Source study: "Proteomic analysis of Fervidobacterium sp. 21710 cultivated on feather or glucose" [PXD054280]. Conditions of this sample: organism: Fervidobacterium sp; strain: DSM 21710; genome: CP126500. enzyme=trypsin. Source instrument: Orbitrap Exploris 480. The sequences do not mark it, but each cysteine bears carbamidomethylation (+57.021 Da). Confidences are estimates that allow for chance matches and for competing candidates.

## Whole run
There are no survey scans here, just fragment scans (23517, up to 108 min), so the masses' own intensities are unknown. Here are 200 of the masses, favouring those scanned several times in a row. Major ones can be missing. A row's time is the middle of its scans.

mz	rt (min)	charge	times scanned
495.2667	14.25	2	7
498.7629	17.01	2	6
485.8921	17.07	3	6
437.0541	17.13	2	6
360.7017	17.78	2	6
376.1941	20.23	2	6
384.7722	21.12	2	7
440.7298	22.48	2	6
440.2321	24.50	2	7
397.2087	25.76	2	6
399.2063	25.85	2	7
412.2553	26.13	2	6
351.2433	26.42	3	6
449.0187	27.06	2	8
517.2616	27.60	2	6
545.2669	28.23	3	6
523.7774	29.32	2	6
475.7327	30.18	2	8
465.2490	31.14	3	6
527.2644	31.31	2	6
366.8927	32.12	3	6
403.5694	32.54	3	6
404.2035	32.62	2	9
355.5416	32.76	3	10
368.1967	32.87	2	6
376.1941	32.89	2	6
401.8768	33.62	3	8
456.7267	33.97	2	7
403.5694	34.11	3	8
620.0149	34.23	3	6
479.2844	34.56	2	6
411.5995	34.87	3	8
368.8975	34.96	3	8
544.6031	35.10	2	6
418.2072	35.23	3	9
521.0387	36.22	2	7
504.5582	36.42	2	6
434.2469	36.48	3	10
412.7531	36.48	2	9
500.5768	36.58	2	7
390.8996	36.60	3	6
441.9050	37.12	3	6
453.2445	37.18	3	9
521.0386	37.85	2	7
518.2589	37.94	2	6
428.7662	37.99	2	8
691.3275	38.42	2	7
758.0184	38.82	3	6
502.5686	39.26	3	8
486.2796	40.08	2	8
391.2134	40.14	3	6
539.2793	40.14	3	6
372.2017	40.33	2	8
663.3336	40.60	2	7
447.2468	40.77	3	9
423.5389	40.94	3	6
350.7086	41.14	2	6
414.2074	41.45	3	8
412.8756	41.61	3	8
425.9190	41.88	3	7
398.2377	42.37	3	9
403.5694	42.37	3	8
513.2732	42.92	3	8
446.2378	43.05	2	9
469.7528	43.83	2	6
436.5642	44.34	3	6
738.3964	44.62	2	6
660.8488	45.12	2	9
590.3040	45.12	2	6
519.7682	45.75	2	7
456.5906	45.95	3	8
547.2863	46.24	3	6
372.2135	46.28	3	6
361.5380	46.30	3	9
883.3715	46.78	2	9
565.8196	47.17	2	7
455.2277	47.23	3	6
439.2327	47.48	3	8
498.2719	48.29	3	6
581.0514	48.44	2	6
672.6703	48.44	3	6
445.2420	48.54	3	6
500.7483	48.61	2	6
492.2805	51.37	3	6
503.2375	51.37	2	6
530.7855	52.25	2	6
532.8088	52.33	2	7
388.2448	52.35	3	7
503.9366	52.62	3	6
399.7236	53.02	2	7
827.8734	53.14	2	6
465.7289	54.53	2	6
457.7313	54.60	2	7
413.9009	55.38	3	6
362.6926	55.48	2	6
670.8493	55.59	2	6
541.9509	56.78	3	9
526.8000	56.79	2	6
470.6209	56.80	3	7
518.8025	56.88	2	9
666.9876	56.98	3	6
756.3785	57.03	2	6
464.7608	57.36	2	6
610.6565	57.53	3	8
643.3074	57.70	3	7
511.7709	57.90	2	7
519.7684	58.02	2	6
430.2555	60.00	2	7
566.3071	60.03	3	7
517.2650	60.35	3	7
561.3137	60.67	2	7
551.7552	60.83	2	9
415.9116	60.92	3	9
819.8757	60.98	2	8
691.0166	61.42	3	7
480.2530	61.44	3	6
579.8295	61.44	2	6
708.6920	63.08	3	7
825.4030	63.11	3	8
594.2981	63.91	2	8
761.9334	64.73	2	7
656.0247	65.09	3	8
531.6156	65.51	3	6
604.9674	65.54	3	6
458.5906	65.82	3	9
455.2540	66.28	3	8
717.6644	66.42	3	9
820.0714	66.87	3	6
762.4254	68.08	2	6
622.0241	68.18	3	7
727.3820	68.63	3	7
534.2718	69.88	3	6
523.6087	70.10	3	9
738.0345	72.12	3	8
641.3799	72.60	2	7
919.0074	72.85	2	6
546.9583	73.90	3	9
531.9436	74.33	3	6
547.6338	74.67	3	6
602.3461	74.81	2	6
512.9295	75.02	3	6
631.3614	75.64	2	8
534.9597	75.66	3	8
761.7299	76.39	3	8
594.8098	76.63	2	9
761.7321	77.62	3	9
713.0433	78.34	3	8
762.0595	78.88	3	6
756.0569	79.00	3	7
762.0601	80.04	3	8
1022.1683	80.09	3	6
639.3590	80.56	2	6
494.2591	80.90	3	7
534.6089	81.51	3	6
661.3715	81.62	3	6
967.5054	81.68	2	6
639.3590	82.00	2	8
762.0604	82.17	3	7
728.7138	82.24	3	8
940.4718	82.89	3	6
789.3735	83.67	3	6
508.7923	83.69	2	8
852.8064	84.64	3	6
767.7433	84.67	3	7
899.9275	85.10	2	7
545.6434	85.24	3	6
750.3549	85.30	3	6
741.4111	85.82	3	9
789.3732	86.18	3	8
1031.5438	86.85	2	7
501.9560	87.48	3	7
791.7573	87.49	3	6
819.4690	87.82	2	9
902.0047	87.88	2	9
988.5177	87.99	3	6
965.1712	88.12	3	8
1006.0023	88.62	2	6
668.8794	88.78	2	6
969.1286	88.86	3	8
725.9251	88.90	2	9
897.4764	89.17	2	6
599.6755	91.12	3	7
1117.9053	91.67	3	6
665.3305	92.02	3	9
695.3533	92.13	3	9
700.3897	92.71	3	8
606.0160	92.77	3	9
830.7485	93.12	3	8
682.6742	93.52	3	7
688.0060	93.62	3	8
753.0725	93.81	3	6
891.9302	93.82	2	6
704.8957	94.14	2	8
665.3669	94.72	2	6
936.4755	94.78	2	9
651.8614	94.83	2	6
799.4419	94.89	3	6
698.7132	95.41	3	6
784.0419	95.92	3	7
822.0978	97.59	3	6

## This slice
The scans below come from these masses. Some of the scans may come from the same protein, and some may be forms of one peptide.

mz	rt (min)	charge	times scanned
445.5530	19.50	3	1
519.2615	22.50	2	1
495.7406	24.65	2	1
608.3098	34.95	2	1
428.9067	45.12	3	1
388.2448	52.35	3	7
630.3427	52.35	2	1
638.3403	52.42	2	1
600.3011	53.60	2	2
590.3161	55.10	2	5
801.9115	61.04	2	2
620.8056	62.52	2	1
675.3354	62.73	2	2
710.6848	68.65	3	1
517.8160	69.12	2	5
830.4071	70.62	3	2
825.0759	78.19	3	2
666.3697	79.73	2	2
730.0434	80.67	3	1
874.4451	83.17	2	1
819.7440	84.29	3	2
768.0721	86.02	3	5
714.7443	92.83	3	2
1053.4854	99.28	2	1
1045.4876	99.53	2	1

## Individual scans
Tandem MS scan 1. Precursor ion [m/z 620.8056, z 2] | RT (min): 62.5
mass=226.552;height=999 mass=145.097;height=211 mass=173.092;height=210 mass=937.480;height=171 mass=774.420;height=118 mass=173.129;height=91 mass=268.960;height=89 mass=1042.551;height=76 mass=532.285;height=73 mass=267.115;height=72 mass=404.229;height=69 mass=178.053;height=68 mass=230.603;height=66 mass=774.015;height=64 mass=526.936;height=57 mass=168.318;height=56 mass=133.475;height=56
Ranked matches:
1) TAMYIEQWAK - high, 99%
Interpreted peaks: {"a2": 145.097, "b2": 173.092, "y3": 404.229, "y4": 532.285, "y6": 774.420, "y7": 937.480}

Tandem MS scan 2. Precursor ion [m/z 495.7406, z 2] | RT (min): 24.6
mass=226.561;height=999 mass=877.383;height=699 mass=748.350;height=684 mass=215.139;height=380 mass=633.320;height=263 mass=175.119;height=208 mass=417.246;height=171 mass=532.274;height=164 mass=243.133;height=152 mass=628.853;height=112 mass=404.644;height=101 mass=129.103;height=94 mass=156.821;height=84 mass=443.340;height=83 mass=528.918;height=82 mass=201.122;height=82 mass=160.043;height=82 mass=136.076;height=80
Ranked matches:
1) IEDTDLER - high, 98%
Interpreted peaks: {"y1": 175.119, "a2": 215.139, "b2": 243.133, "y3": 417.246, "y4": 532.274, "y5": 633.320, "y6": 748.350, "y7": 877.383}

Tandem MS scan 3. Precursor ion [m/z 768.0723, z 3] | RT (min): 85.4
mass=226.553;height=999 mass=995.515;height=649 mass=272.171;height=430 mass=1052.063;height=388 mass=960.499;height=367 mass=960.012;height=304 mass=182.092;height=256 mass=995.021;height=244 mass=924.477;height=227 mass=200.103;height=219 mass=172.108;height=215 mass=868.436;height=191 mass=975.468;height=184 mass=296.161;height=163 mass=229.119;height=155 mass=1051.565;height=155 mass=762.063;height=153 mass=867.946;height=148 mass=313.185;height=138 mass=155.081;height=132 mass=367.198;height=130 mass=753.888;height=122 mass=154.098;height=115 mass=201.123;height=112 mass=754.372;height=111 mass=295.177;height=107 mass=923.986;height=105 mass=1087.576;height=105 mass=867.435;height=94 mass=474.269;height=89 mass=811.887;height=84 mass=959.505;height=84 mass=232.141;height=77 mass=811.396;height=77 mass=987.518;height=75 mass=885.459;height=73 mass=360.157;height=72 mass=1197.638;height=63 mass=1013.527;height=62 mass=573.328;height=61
Ranked matches:
1) QALAALIDRDFICNQVLQ[Deamidated]GR - low, 50%
2) QAIAALIDRDFICNQVLQ[Deamidated]GR - low, 50%
Interpreted peaks (first sequence): {"a2": 172.108, "b2-H2O": 182.092, "b2": 200.103, "int ID-CO": 201.123, "int ID": 229.119, "y2": 232.141, "b3-H2O": 295.177, "b3-NH3": 296.161, "b3": 313.185, "b4-NH3": 367.198, "y4": 474.269, "y5": 573.328, "y12(2+)": 753.888, "precursor-H2O(3+)": 762.063, "y13(2+)": 811.396, "y14(2+)": 867.946, "y15(2+)": 924.477, "y16(2+)": 960.012, "y8": 975.468, "y17(2+)": 995.515, "y18(2+)": 1052.063, "y19(2+)": 1087.576, "b11-NH3": 1197.638}

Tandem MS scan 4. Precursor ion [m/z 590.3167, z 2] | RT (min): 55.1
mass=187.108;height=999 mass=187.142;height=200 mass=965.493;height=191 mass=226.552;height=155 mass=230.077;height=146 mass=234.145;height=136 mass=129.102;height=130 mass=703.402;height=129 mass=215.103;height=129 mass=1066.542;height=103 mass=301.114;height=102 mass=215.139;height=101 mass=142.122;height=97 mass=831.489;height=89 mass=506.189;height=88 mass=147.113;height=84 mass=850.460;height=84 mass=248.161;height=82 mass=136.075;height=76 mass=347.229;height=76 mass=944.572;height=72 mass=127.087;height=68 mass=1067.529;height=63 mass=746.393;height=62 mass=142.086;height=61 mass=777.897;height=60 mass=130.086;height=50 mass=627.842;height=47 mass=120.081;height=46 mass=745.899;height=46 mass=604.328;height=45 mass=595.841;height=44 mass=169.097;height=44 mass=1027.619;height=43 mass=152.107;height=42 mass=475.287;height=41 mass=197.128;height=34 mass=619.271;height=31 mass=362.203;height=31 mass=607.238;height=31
Ranked matches:
1) LTDFNEIVTK - high, 99%
Interpreted peaks: {"Imm-F": 120.081, "y1-H2O": 129.102, "y1-NH3": 130.086, "y1": 147.113, "a2": 187.142, "b2-H2O": 197.128, "b2": 215.139, "y2": 248.161, "y3": 347.229, "int DFNE": 506.189, "y6": 703.402, "y7": 850.460, "y8": 965.493, "y9": 1066.542}
Probable co-eluting peptide: DVDNAYM[Oxidation]IKVELQSK [z=3] - b2 215.103, y2 234.145, y3 362.203, y4 475.287, y5 604.328, y7 831.489, y8 944.572

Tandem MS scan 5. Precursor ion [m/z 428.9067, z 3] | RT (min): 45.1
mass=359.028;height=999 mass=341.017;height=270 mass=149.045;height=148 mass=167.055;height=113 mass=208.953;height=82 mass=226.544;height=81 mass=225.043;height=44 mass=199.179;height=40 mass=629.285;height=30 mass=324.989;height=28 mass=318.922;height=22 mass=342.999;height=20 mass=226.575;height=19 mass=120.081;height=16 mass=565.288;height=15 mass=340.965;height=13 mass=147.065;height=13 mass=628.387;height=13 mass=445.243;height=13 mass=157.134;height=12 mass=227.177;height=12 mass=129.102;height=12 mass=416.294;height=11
Ranked matches:
1) NPAIFNPDKLR - fairly high, 90%
Interpreted peaks: {"Imm-F": 120.081, "y3": 416.294, "y7(2+)": 445.243, "y5": 628.387}

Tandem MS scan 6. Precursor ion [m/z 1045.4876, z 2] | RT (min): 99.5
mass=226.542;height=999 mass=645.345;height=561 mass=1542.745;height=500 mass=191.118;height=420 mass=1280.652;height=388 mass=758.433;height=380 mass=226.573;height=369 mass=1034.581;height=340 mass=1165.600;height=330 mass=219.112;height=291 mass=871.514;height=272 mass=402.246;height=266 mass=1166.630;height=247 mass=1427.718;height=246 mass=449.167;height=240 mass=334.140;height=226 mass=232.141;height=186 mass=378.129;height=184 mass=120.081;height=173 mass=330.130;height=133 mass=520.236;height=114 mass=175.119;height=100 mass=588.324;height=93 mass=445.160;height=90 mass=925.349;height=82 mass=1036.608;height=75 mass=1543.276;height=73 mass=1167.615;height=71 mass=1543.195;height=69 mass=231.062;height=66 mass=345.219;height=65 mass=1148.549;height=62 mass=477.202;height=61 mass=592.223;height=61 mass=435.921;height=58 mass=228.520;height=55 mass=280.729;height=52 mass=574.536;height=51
Ranked matches:
1) AFDDVDFDMYILGWGIGR - high, 99%
Interpreted peaks: {"Imm-F": 120.081, "y1": 175.119, "a2": 191.118, "b2": 219.112, "int DD": 231.062, "y2": 232.141, "int DDV": 330.130, "b3": 334.140, "y3": 345.219, "int FDD": 378.129, "y4": 402.246, "b4": 449.167, "int FDDV": 477.202, "y5": 588.324, "y6": 645.345, "y7": 758.433, "y8": 871.514, "b8": 925.349, "y9": 1034.581, "y11": 1280.652, "y12": 1427.718, "y13": 1542.745}

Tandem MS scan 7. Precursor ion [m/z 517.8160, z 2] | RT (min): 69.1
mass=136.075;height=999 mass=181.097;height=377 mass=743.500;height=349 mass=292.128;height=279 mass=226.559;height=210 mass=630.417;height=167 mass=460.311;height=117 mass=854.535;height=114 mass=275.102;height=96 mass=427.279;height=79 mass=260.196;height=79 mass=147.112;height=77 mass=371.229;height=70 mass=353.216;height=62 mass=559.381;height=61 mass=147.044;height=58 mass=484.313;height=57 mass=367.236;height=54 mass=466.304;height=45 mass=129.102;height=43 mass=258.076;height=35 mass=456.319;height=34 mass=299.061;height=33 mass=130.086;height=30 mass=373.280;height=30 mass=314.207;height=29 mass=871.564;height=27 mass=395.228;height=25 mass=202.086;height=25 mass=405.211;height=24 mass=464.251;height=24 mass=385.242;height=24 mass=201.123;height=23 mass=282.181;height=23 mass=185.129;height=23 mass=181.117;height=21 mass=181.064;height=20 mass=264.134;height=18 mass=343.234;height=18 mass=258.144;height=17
Ranked matches:
1) YQLAVSLLK - high, 99%
Interpreted peaks: {"y1-H2O": 129.102, "y1-NH3": 130.086, "Imm-Y": 136.075, "y1": 147.112, "int LA": 185.129, "int SL": 201.123, "int AVS": 258.144, "y2": 260.196, "a2": 264.134, "b2-NH3": 275.102, "b2": 292.128, "int SLL": 314.207, "int LAVS": 371.229, "y3": 373.280, "b3": 405.211, "y8-H2O(2+)": 427.279, "y4": 460.311, "y5": 559.381, "y6": 630.417, "y7": 743.500, "y8-NH3": 854.535, "y8": 871.564}

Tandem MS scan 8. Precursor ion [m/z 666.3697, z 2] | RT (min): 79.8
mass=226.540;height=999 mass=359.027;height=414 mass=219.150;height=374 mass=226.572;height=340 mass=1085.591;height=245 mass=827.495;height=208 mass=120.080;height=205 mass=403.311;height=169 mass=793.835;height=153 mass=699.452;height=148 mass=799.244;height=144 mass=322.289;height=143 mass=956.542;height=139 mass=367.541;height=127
Ranked matches:
1) VFEEQLINALR - fairly high, 90%
Interpreted peaks: {"Imm-F": 120.080, "a2": 219.150, "y6": 699.452, "y7": 827.495, "y8": 956.542, "y9": 1085.591}

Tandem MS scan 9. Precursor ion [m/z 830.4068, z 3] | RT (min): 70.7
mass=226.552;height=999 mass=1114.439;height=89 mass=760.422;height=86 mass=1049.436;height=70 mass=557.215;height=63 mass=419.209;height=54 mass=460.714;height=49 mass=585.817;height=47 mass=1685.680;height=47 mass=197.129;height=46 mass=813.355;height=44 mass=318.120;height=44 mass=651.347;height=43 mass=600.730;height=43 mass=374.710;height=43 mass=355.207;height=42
Ranked matches:
1) GPDGKPVPTLTLLSPGM[Oxidation]DYDPM[Oxidation]R - low, 60%
2) other - low, 40%
Interpreted peaks: {"y3-CH4SO": 355.207, "b8(2+)": 374.710, "y3": 419.209, "y9(2+)": 557.215, "y10(2+)": 600.730, "b7": 651.347, "y9-CH4SO": 1049.436}

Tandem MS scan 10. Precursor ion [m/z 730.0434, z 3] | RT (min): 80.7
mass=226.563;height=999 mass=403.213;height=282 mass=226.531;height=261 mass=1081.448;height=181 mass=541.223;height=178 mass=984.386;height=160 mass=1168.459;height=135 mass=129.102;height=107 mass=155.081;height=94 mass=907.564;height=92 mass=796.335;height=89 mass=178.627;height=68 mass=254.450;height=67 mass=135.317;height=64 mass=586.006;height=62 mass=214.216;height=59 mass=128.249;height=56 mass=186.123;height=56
Ranked matches:
1) GKPVPTLTLLSPGMDYDPMR - fairly high, 90%
Interpreted peaks: {"b2": 186.123, "y3": 403.213, "y9(2+)": 541.223, "y6": 796.335, "b9": 907.564, "y8": 984.386, "y9": 1081.448, "y10": 1168.459}

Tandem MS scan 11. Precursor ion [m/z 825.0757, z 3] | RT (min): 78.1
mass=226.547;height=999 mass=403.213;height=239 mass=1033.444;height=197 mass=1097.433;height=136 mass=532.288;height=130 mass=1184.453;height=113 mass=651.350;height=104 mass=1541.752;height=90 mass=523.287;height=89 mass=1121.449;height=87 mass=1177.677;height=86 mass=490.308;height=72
Ranked matches:
1) GPDGKPVPTLTLLSPGM[Oxidation]DYDPMR - low, 55%
2) other - low, 45%
Interpreted peaks: {"y3": 403.213, "b11-H2O(2+)": 523.287, "b11(2+)": 532.288, "b7": 651.350, "y9": 1097.433, "y10": 1184.453}

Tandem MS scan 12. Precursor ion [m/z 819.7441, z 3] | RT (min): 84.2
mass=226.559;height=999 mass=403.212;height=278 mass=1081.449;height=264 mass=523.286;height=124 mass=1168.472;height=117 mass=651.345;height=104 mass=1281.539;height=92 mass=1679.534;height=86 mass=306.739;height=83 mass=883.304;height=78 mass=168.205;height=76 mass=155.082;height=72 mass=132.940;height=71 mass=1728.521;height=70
Compared with scan 10, the neutral mass is about 269.10 Da heavier. The peaks in common include scan 10's y3, y9 and y10.
Ranked matches:
1) GPDGKPVPTLTLLSPGMDYDPMR - fairly high, 90%
Interpreted peaks: {"b2": 155.082, "y3": 403.212, "b11-H2O(2+)": 523.286, "b7": 651.345, "y9": 1081.449, "y10": 1168.472, "y11": 1281.539}

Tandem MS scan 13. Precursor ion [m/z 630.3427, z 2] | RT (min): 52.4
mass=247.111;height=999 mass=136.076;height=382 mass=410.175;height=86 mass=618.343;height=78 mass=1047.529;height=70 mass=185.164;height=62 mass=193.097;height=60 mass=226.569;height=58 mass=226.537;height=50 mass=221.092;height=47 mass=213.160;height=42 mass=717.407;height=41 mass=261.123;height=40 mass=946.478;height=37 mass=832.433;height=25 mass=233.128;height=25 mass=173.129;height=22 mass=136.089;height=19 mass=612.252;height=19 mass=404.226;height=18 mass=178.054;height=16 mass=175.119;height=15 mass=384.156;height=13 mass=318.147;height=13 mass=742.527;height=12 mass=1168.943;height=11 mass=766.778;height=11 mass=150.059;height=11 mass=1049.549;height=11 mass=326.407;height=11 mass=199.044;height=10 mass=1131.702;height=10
Ranked matches:
1) VLTNDVGMGVVR - high, 99%
Interpreted peaks: {"y1": 175.119, "a2": 185.164, "b2": 213.160, "y6": 618.343, "y7": 717.407, "y8": 832.433, "y9": 946.478, "y10": 1047.529}

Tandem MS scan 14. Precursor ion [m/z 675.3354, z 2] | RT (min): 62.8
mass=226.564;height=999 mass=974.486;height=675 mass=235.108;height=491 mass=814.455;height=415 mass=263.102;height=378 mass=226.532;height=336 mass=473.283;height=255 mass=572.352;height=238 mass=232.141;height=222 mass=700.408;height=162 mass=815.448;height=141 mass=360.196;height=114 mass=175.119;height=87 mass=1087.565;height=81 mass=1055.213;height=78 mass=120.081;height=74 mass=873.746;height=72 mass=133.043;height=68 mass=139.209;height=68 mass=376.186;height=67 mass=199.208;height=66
Ranked matches:
1) DFICNQVLQGR - low, 50%
2) DFLCNQVLQGR - low, 50%
Interpreted peaks (first sequence): {"Imm-F": 120.081, "Imm-C(cam)": 133.043, "y1": 175.119, "y2": 232.141, "a2": 235.108, "b2": 263.102, "y3": 360.196, "b3": 376.186, "y4": 473.283, "y5": 572.352, "y6": 700.408, "y7": 814.455, "y8": 974.486, "y9": 1087.565}

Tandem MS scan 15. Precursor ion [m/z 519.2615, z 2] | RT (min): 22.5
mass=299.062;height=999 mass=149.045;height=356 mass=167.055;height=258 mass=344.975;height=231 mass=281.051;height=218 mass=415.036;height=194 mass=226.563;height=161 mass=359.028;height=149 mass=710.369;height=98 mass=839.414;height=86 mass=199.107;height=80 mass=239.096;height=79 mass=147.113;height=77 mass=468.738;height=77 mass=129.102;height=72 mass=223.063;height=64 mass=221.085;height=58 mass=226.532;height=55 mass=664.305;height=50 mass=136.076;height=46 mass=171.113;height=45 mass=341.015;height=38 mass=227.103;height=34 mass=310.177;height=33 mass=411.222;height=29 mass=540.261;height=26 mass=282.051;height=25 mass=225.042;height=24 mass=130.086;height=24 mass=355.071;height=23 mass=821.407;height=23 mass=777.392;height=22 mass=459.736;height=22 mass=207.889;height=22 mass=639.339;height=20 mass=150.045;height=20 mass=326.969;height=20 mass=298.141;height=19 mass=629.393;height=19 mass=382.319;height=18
Ranked matches:
1) TPEAVETYK - high, 99%
Interpreted peaks: {"y1-H2O": 129.102, "y1-NH3": 130.086, "Imm-Y": 136.076, "y1": 147.113, "a2": 171.113, "b2": 199.107, "y2": 310.177, "y3": 411.222, "y8-H2O(2+)": 459.736, "y8(2+)": 468.738, "y4": 540.261, "y5": 639.339, "y6": 710.369, "y7-H2O": 821.407, "y7": 839.414}

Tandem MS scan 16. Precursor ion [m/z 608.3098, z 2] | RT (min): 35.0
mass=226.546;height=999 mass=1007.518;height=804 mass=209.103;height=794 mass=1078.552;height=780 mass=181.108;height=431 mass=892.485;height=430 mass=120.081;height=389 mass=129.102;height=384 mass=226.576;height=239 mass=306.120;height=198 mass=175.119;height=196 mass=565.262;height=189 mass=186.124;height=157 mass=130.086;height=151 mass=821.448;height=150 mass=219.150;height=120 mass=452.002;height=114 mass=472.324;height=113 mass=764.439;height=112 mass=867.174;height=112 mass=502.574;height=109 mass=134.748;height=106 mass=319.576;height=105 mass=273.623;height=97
Ranked matches:
1) HADAGYEIAIR - high, 99%
Interpreted peaks: {"y1": 175.119, "a2": 181.108, "b2": 209.103, "b3-H2O": 306.120, "y4": 472.324, "y6": 764.439, "y7": 821.448, "y8": 892.485, "y9": 1007.518, "y10": 1078.552}

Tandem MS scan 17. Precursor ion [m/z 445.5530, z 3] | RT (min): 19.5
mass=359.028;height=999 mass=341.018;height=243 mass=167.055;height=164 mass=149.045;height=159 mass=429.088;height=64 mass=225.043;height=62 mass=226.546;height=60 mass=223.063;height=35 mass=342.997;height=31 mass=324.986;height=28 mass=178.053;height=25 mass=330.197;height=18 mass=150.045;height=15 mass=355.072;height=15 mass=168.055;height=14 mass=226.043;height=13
Ranked matches:
1) IEDTDLERSEK - low, 60%
2) other - low, 40%
Interpreted peaks: none

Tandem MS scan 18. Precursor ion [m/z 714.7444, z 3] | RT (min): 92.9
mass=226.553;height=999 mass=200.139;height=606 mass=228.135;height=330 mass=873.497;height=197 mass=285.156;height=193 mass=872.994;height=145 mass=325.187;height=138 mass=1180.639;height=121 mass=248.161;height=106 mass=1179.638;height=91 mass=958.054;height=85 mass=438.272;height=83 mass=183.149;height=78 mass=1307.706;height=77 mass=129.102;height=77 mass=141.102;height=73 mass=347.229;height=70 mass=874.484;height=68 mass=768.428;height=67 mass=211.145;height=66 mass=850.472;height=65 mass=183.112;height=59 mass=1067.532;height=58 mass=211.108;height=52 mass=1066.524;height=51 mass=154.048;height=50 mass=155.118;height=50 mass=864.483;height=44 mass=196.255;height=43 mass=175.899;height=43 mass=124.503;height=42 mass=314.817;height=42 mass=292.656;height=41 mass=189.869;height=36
Against scan 4, the neutral mass is about 962.59 Da heavier. Recurring here: that scan's y2, y3, y7 and y9.
Ranked matches:
1) NIGIPLNLKLTDFNEIVTK - high, 99%
Interpreted peaks: {"y1-H2O": 129.102, "int IP-CO": 183.149, "a2": 200.139, "b2-NH3": 211.108, "int IP": 211.145, "b2": 228.135, "y2": 248.161, "b3": 285.156, "int PLN": 325.187, "y3": 347.229, "int IPLN": 438.272, "b14-H2O(2+)": 768.428, "y7": 850.472, "y15-NH3(2+)": 864.483, "y15(2+)": 872.994, "y15(2+) M+1": 873.497, "y17(2+)": 958.054, "y9": 1066.524, "y9 M+1": 1067.532, "y10": 1179.638, "y10 M+1": 1180.639, "y11": 1307.706}

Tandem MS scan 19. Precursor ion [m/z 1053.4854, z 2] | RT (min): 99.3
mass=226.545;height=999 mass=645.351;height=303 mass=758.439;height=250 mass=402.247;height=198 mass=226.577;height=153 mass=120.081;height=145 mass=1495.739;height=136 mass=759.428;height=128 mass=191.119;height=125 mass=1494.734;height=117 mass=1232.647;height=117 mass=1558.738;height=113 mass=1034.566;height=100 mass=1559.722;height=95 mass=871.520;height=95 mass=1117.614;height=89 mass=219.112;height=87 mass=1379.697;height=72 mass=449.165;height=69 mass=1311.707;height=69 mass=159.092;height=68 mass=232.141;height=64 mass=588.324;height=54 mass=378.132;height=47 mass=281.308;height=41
Against scan 6, the neutral mass is about 16.00 Da heavier. Recurring here: that scan's b4, y2, y4, y5, y6, y7, y8 and y9. Shifted by that mass: that scan's y13 to 1558.738.
Ranked matches:
1) AFDDVDFDM[Oxidation]YILGWGIGR - high, 99%
Interpreted peaks: {"Imm-F": 120.081, "Imm-W": 159.092, "a2": 191.119, "b2": 219.112, "y2": 232.141, "int FDD": 378.132, "y4": 402.247, "b4": 449.165, "y5": 588.324, "y6": 645.351, "y7": 758.439, "y8": 871.520, "y9": 1034.566, "y10-CH4SO": 1117.614, "y11-CH4SO": 1232.647, "y13-CH4SO": 1494.734, "y13-CH4SO M+1": 1495.739, "y13": 1558.738}

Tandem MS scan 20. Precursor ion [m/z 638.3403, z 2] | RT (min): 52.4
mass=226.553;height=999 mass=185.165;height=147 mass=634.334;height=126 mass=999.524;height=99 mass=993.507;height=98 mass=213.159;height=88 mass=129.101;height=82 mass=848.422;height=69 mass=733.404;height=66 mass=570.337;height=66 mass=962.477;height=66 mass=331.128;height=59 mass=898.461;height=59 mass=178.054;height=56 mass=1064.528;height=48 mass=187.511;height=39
Against scan 13, this peptide measures about 16.00 Da heavier. Shared peaks include that scan's b2. Moved by the same mass: that scan's y6 to 634.334, y7 to 733.404, y8 to 848.422, y9 to 962.477.
Ranked matches:
1) VLTNDVGM[Oxidation]GVVR - fairly high, 90%
Interpreted peaks: {"a2": 185.165, "b2": 213.159, "y6-CH4SO": 570.337, "y6": 634.334, "y7": 733.404, "y8": 848.422, "y9": 962.477, "y10-CH4SO": 999.524}

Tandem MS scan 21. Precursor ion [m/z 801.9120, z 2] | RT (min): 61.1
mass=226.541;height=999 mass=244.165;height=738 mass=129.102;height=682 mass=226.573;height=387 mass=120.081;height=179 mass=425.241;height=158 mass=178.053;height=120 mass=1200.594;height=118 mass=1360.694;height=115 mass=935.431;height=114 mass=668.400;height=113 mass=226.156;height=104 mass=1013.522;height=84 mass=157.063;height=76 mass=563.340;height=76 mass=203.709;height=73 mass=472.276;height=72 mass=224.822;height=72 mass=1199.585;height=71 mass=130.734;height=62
Ranked matches:
1) AGFKWDTEPVIDPK - fairly high, 90%
Interpreted peaks: {"Imm-F": 120.081, "y1-H2O": 129.102, "y2-H2O": 226.156, "y2": 244.165, "int PVID": 425.241, "y4": 472.276, "y6": 668.400, "b8": 935.431, "y9": 1013.522, "y10": 1199.585}

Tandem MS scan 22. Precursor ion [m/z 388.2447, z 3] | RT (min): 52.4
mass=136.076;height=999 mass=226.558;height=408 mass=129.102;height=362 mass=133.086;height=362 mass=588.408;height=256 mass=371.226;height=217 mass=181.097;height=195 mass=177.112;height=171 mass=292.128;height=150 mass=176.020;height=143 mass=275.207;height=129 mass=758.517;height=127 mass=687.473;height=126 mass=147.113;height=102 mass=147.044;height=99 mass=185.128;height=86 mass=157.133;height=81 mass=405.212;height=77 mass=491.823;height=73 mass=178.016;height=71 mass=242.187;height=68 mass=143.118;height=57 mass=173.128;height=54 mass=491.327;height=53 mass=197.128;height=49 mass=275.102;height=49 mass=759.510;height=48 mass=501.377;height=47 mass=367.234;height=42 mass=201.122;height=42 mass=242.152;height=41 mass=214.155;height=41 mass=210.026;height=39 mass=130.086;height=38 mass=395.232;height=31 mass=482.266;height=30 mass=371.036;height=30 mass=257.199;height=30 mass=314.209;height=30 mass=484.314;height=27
Compared with scan 7, the neutral mass is about 128.09 Da heavier. The peaks in common include that scan's b2, b3 and y1. Moved by the same mass: that scan's y3 to 501.377 (y4 here), y4 to 588.408 (y5 here), y5 to 687.473 (y6 here), y6 to 758.517 (y7 here).
Ranked matches:
1) YQLAVSLLKK - high, 99%
Interpreted peaks: {"y1-H2O": 129.102, "y1-NH3": 130.086, "Imm-Y": 136.076, "y1": 147.113, "int LA-CO": 157.133, "int SL-CO": 173.128, "int LA": 185.128, "int SL": 201.122, "int QL-CO": 214.155, "int QL": 242.152, "int LK": 242.187, "b2-NH3": 275.102, "y2": 275.207, "b2": 292.128, "int SLL": 314.209, "int LAVS": 371.226, "b3": 405.212, "y9-H2O(2+)": 491.327, "y9-NH3(2+)": 491.823, "y4": 501.377, "y5": 588.408, "y6": 687.473, "y7": 758.517}

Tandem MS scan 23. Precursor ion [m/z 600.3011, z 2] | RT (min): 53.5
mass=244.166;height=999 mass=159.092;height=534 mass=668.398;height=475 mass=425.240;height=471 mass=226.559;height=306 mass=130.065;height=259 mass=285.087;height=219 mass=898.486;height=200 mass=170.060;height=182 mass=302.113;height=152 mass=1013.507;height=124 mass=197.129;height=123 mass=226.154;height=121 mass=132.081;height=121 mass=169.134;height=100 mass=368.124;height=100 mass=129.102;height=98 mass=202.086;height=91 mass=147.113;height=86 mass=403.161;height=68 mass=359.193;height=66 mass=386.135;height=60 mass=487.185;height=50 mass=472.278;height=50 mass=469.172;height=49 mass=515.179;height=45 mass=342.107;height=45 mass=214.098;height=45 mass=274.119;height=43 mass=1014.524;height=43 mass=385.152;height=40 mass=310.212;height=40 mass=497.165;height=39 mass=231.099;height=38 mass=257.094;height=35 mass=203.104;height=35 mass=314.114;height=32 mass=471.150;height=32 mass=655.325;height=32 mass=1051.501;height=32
Compared with scan 21, the neutral mass is about 403.22 Da lighter. The peaks in common include that scan's y2, y4, y6 and y9.
Ranked matches:
1) WDTEPVIDPK - high, 99%
Interpreted peaks: {"y1-H2O": 129.102, "y1": 147.113, "Imm-W": 159.092, "int PV-CO": 169.134, "int PV": 197.129, "int TE-CO": 203.104, "y2-H2O": 226.154, "int TE": 231.099, "y2": 244.166, "a2": 274.119, "b2": 302.113, "int PVI": 310.212, "y3": 359.193, "b3-H2O": 385.152, "b3": 403.161, "int PVID": 425.240, "y4": 472.278, "y6": 668.398, "y8": 898.486, "y9": 1013.507}

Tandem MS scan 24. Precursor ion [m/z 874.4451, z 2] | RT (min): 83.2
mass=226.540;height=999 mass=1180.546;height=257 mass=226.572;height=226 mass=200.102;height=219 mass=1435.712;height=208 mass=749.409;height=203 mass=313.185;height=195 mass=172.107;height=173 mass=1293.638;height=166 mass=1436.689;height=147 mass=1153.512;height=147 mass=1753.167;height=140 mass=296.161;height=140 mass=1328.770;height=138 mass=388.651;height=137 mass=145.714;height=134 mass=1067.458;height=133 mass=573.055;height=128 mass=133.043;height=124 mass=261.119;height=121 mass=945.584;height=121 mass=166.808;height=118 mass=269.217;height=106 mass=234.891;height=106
Ranked matches:
1) QALAALIDRDFICNQ - low, 45%
2) QAIAALIDRDFICNQ - low, 45%
Interpreted peaks (first sequence): {"Imm-C(cam)": 133.043, "a2": 172.107, "b2": 200.102, "y2": 261.119, "b3-NH3": 296.161, "b3": 313.185, "y8": 1067.458, "y9": 1180.546, "y10": 1293.638, "y12": 1435.712}

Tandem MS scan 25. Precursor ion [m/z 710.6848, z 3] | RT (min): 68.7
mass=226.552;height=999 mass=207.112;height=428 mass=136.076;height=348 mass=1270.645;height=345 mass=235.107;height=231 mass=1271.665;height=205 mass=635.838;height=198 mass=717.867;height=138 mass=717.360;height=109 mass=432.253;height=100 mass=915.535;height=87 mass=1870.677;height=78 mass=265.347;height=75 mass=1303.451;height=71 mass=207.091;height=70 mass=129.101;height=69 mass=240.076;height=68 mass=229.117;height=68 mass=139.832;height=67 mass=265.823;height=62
Ranked matches:
1) AYEVYAYPEEIEQLREK - fairly high, 90%
Interpreted peaks: {"y1-H2O": 129.101, "Imm-Y": 136.076, "a2": 207.112, "int EV": 229.117, "b2": 235.107, "y3": 432.253, "y10(2+)": 635.838, "y11(2+)": 717.360, "y11(2+) M+1": 717.867, "y7": 915.535, "y10": 1270.645}

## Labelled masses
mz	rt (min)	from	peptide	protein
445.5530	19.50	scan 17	IEDTDLERSEK (uncertain)	glutamate--tRNA ligase (A0A7C4RYL5), if the peptide is right
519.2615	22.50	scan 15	TPEAVETYK	glutamate--tRNA ligase (A0A7C4RYL5)
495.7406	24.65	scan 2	IEDTDLER	glutamate--tRNA ligase (A0A7C4RYL5)
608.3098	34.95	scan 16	HADAGYEIAIR	hutU
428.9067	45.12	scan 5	NPAIFNPDKLR	glutamate--tRNA ligase (A0A7C4RYL5)
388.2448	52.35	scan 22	YQLAVSLLKK	ABC transporter substrate-binding protein (A0A7V4KBD4)
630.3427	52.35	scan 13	VLTNDVGMGVVR	hutU
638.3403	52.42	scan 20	VLTNDVGM[Oxidation]GVVR	hutU
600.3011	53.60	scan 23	WDTEPVIDPK	ABC transporter substrate-binding protein (A0A7V4KBD4)
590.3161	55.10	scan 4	LTDFNEIVTK	ABC transporter substrate-binding protein (A0A7V4KBD4)
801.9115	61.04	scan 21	AGFKWDTEPVIDPK	ABC transporter substrate-binding protein (A0A7V4KBD4)
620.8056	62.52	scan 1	TAMYIEQWAK	ABC transporter substrate-binding protein (A0A7V4KBD4)
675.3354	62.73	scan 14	DFICNQVLQGR (I or L uncertain)	ABC transporter substrate-binding protein (A0A7V4KBD4)
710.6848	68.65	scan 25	AYEVYAYPEEIEQLREK	glutamate--tRNA ligase (A0A7C4RYL5)
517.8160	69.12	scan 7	YQLAVSLLK	ABC transporter substrate-binding protein (A0A7V4KBD4)
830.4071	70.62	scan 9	GPDGKPVPTLTLLSPGM[Oxidation]DYDPM[Oxidation]R (uncertain)	ABC transporter substrate-binding protein (A0A7V4KBD4), if the peptide is right
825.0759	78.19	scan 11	GPDGKPVPTLTLLSPGM[Oxidation]DYDPMR (uncertain)	ABC transporter substrate-binding protein (A0A7V4KBD4), if the peptide is right
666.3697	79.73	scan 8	VFEEQLINALR	glutamate--tRNA ligase (A0A7C4RYL5)
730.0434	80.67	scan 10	GKPVPTLTLLSPGMDYDPMR	ABC transporter substrate-binding protein (A0A7V4KBD4)
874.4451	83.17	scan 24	QALAALIDRDFICNQ (I or L uncertain)	ABC transporter substrate-binding protein (A0A7V4KBD4)
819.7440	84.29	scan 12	GPDGKPVPTLTLLSPGMDYDPMR	ABC transporter substrate-binding protein (A0A7V4KBD4)
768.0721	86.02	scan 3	QALAALIDRDFICNQVLQ[Deamidated]GR (I or L uncertain)	ABC transporter substrate-binding protein (A0A7V4KBD4)
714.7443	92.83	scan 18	NIGIPLNLKLTDFNEIVTK	ABC transporter substrate-binding protein (A0A7V4KBD4)
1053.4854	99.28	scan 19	AFDDVDFDM[Oxidation]YILGWGIGR	ABC transporter substrate-binding protein (A0A7V4KBD4)
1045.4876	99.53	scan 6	AFDDVDFDMYILGWGIGR	ABC transporter substrate-binding protein (A0A7V4KBD4)

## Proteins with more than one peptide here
- Scans 1, 3, 4, 6, 7, 10, 12, 14, 18, 19, 21, 22, 23 and 24: 13 peptides of ABC transporter substrate-binding protein (ENT78_00835, A0A7V4KBD4, Fervidobacterium pennivorans). These scans cover residues 340-359, 392-415, 430-452 and 455-501 of its 604 residues. Scans 9 and 11 may belong here too.
- Scans 2, 5, 8, 15 and 25: 5 peptides of glutamate--tRNA ligase (ENT72_06065, A0A7C4RYL5, Fervidobacterium pennivorans). These scans cover residues 45-52, 56-66, 107-123, 313-323 and 390-398 of its 464 residues. Scan 17 may belong here too.
- Scans 13, 16 and 20: 2 peptides of Urocanate hydratase (hutU, A0A172T3U5, Fervidobacterium pennivorans). These scans cover residues 514-536 of its 554 residues.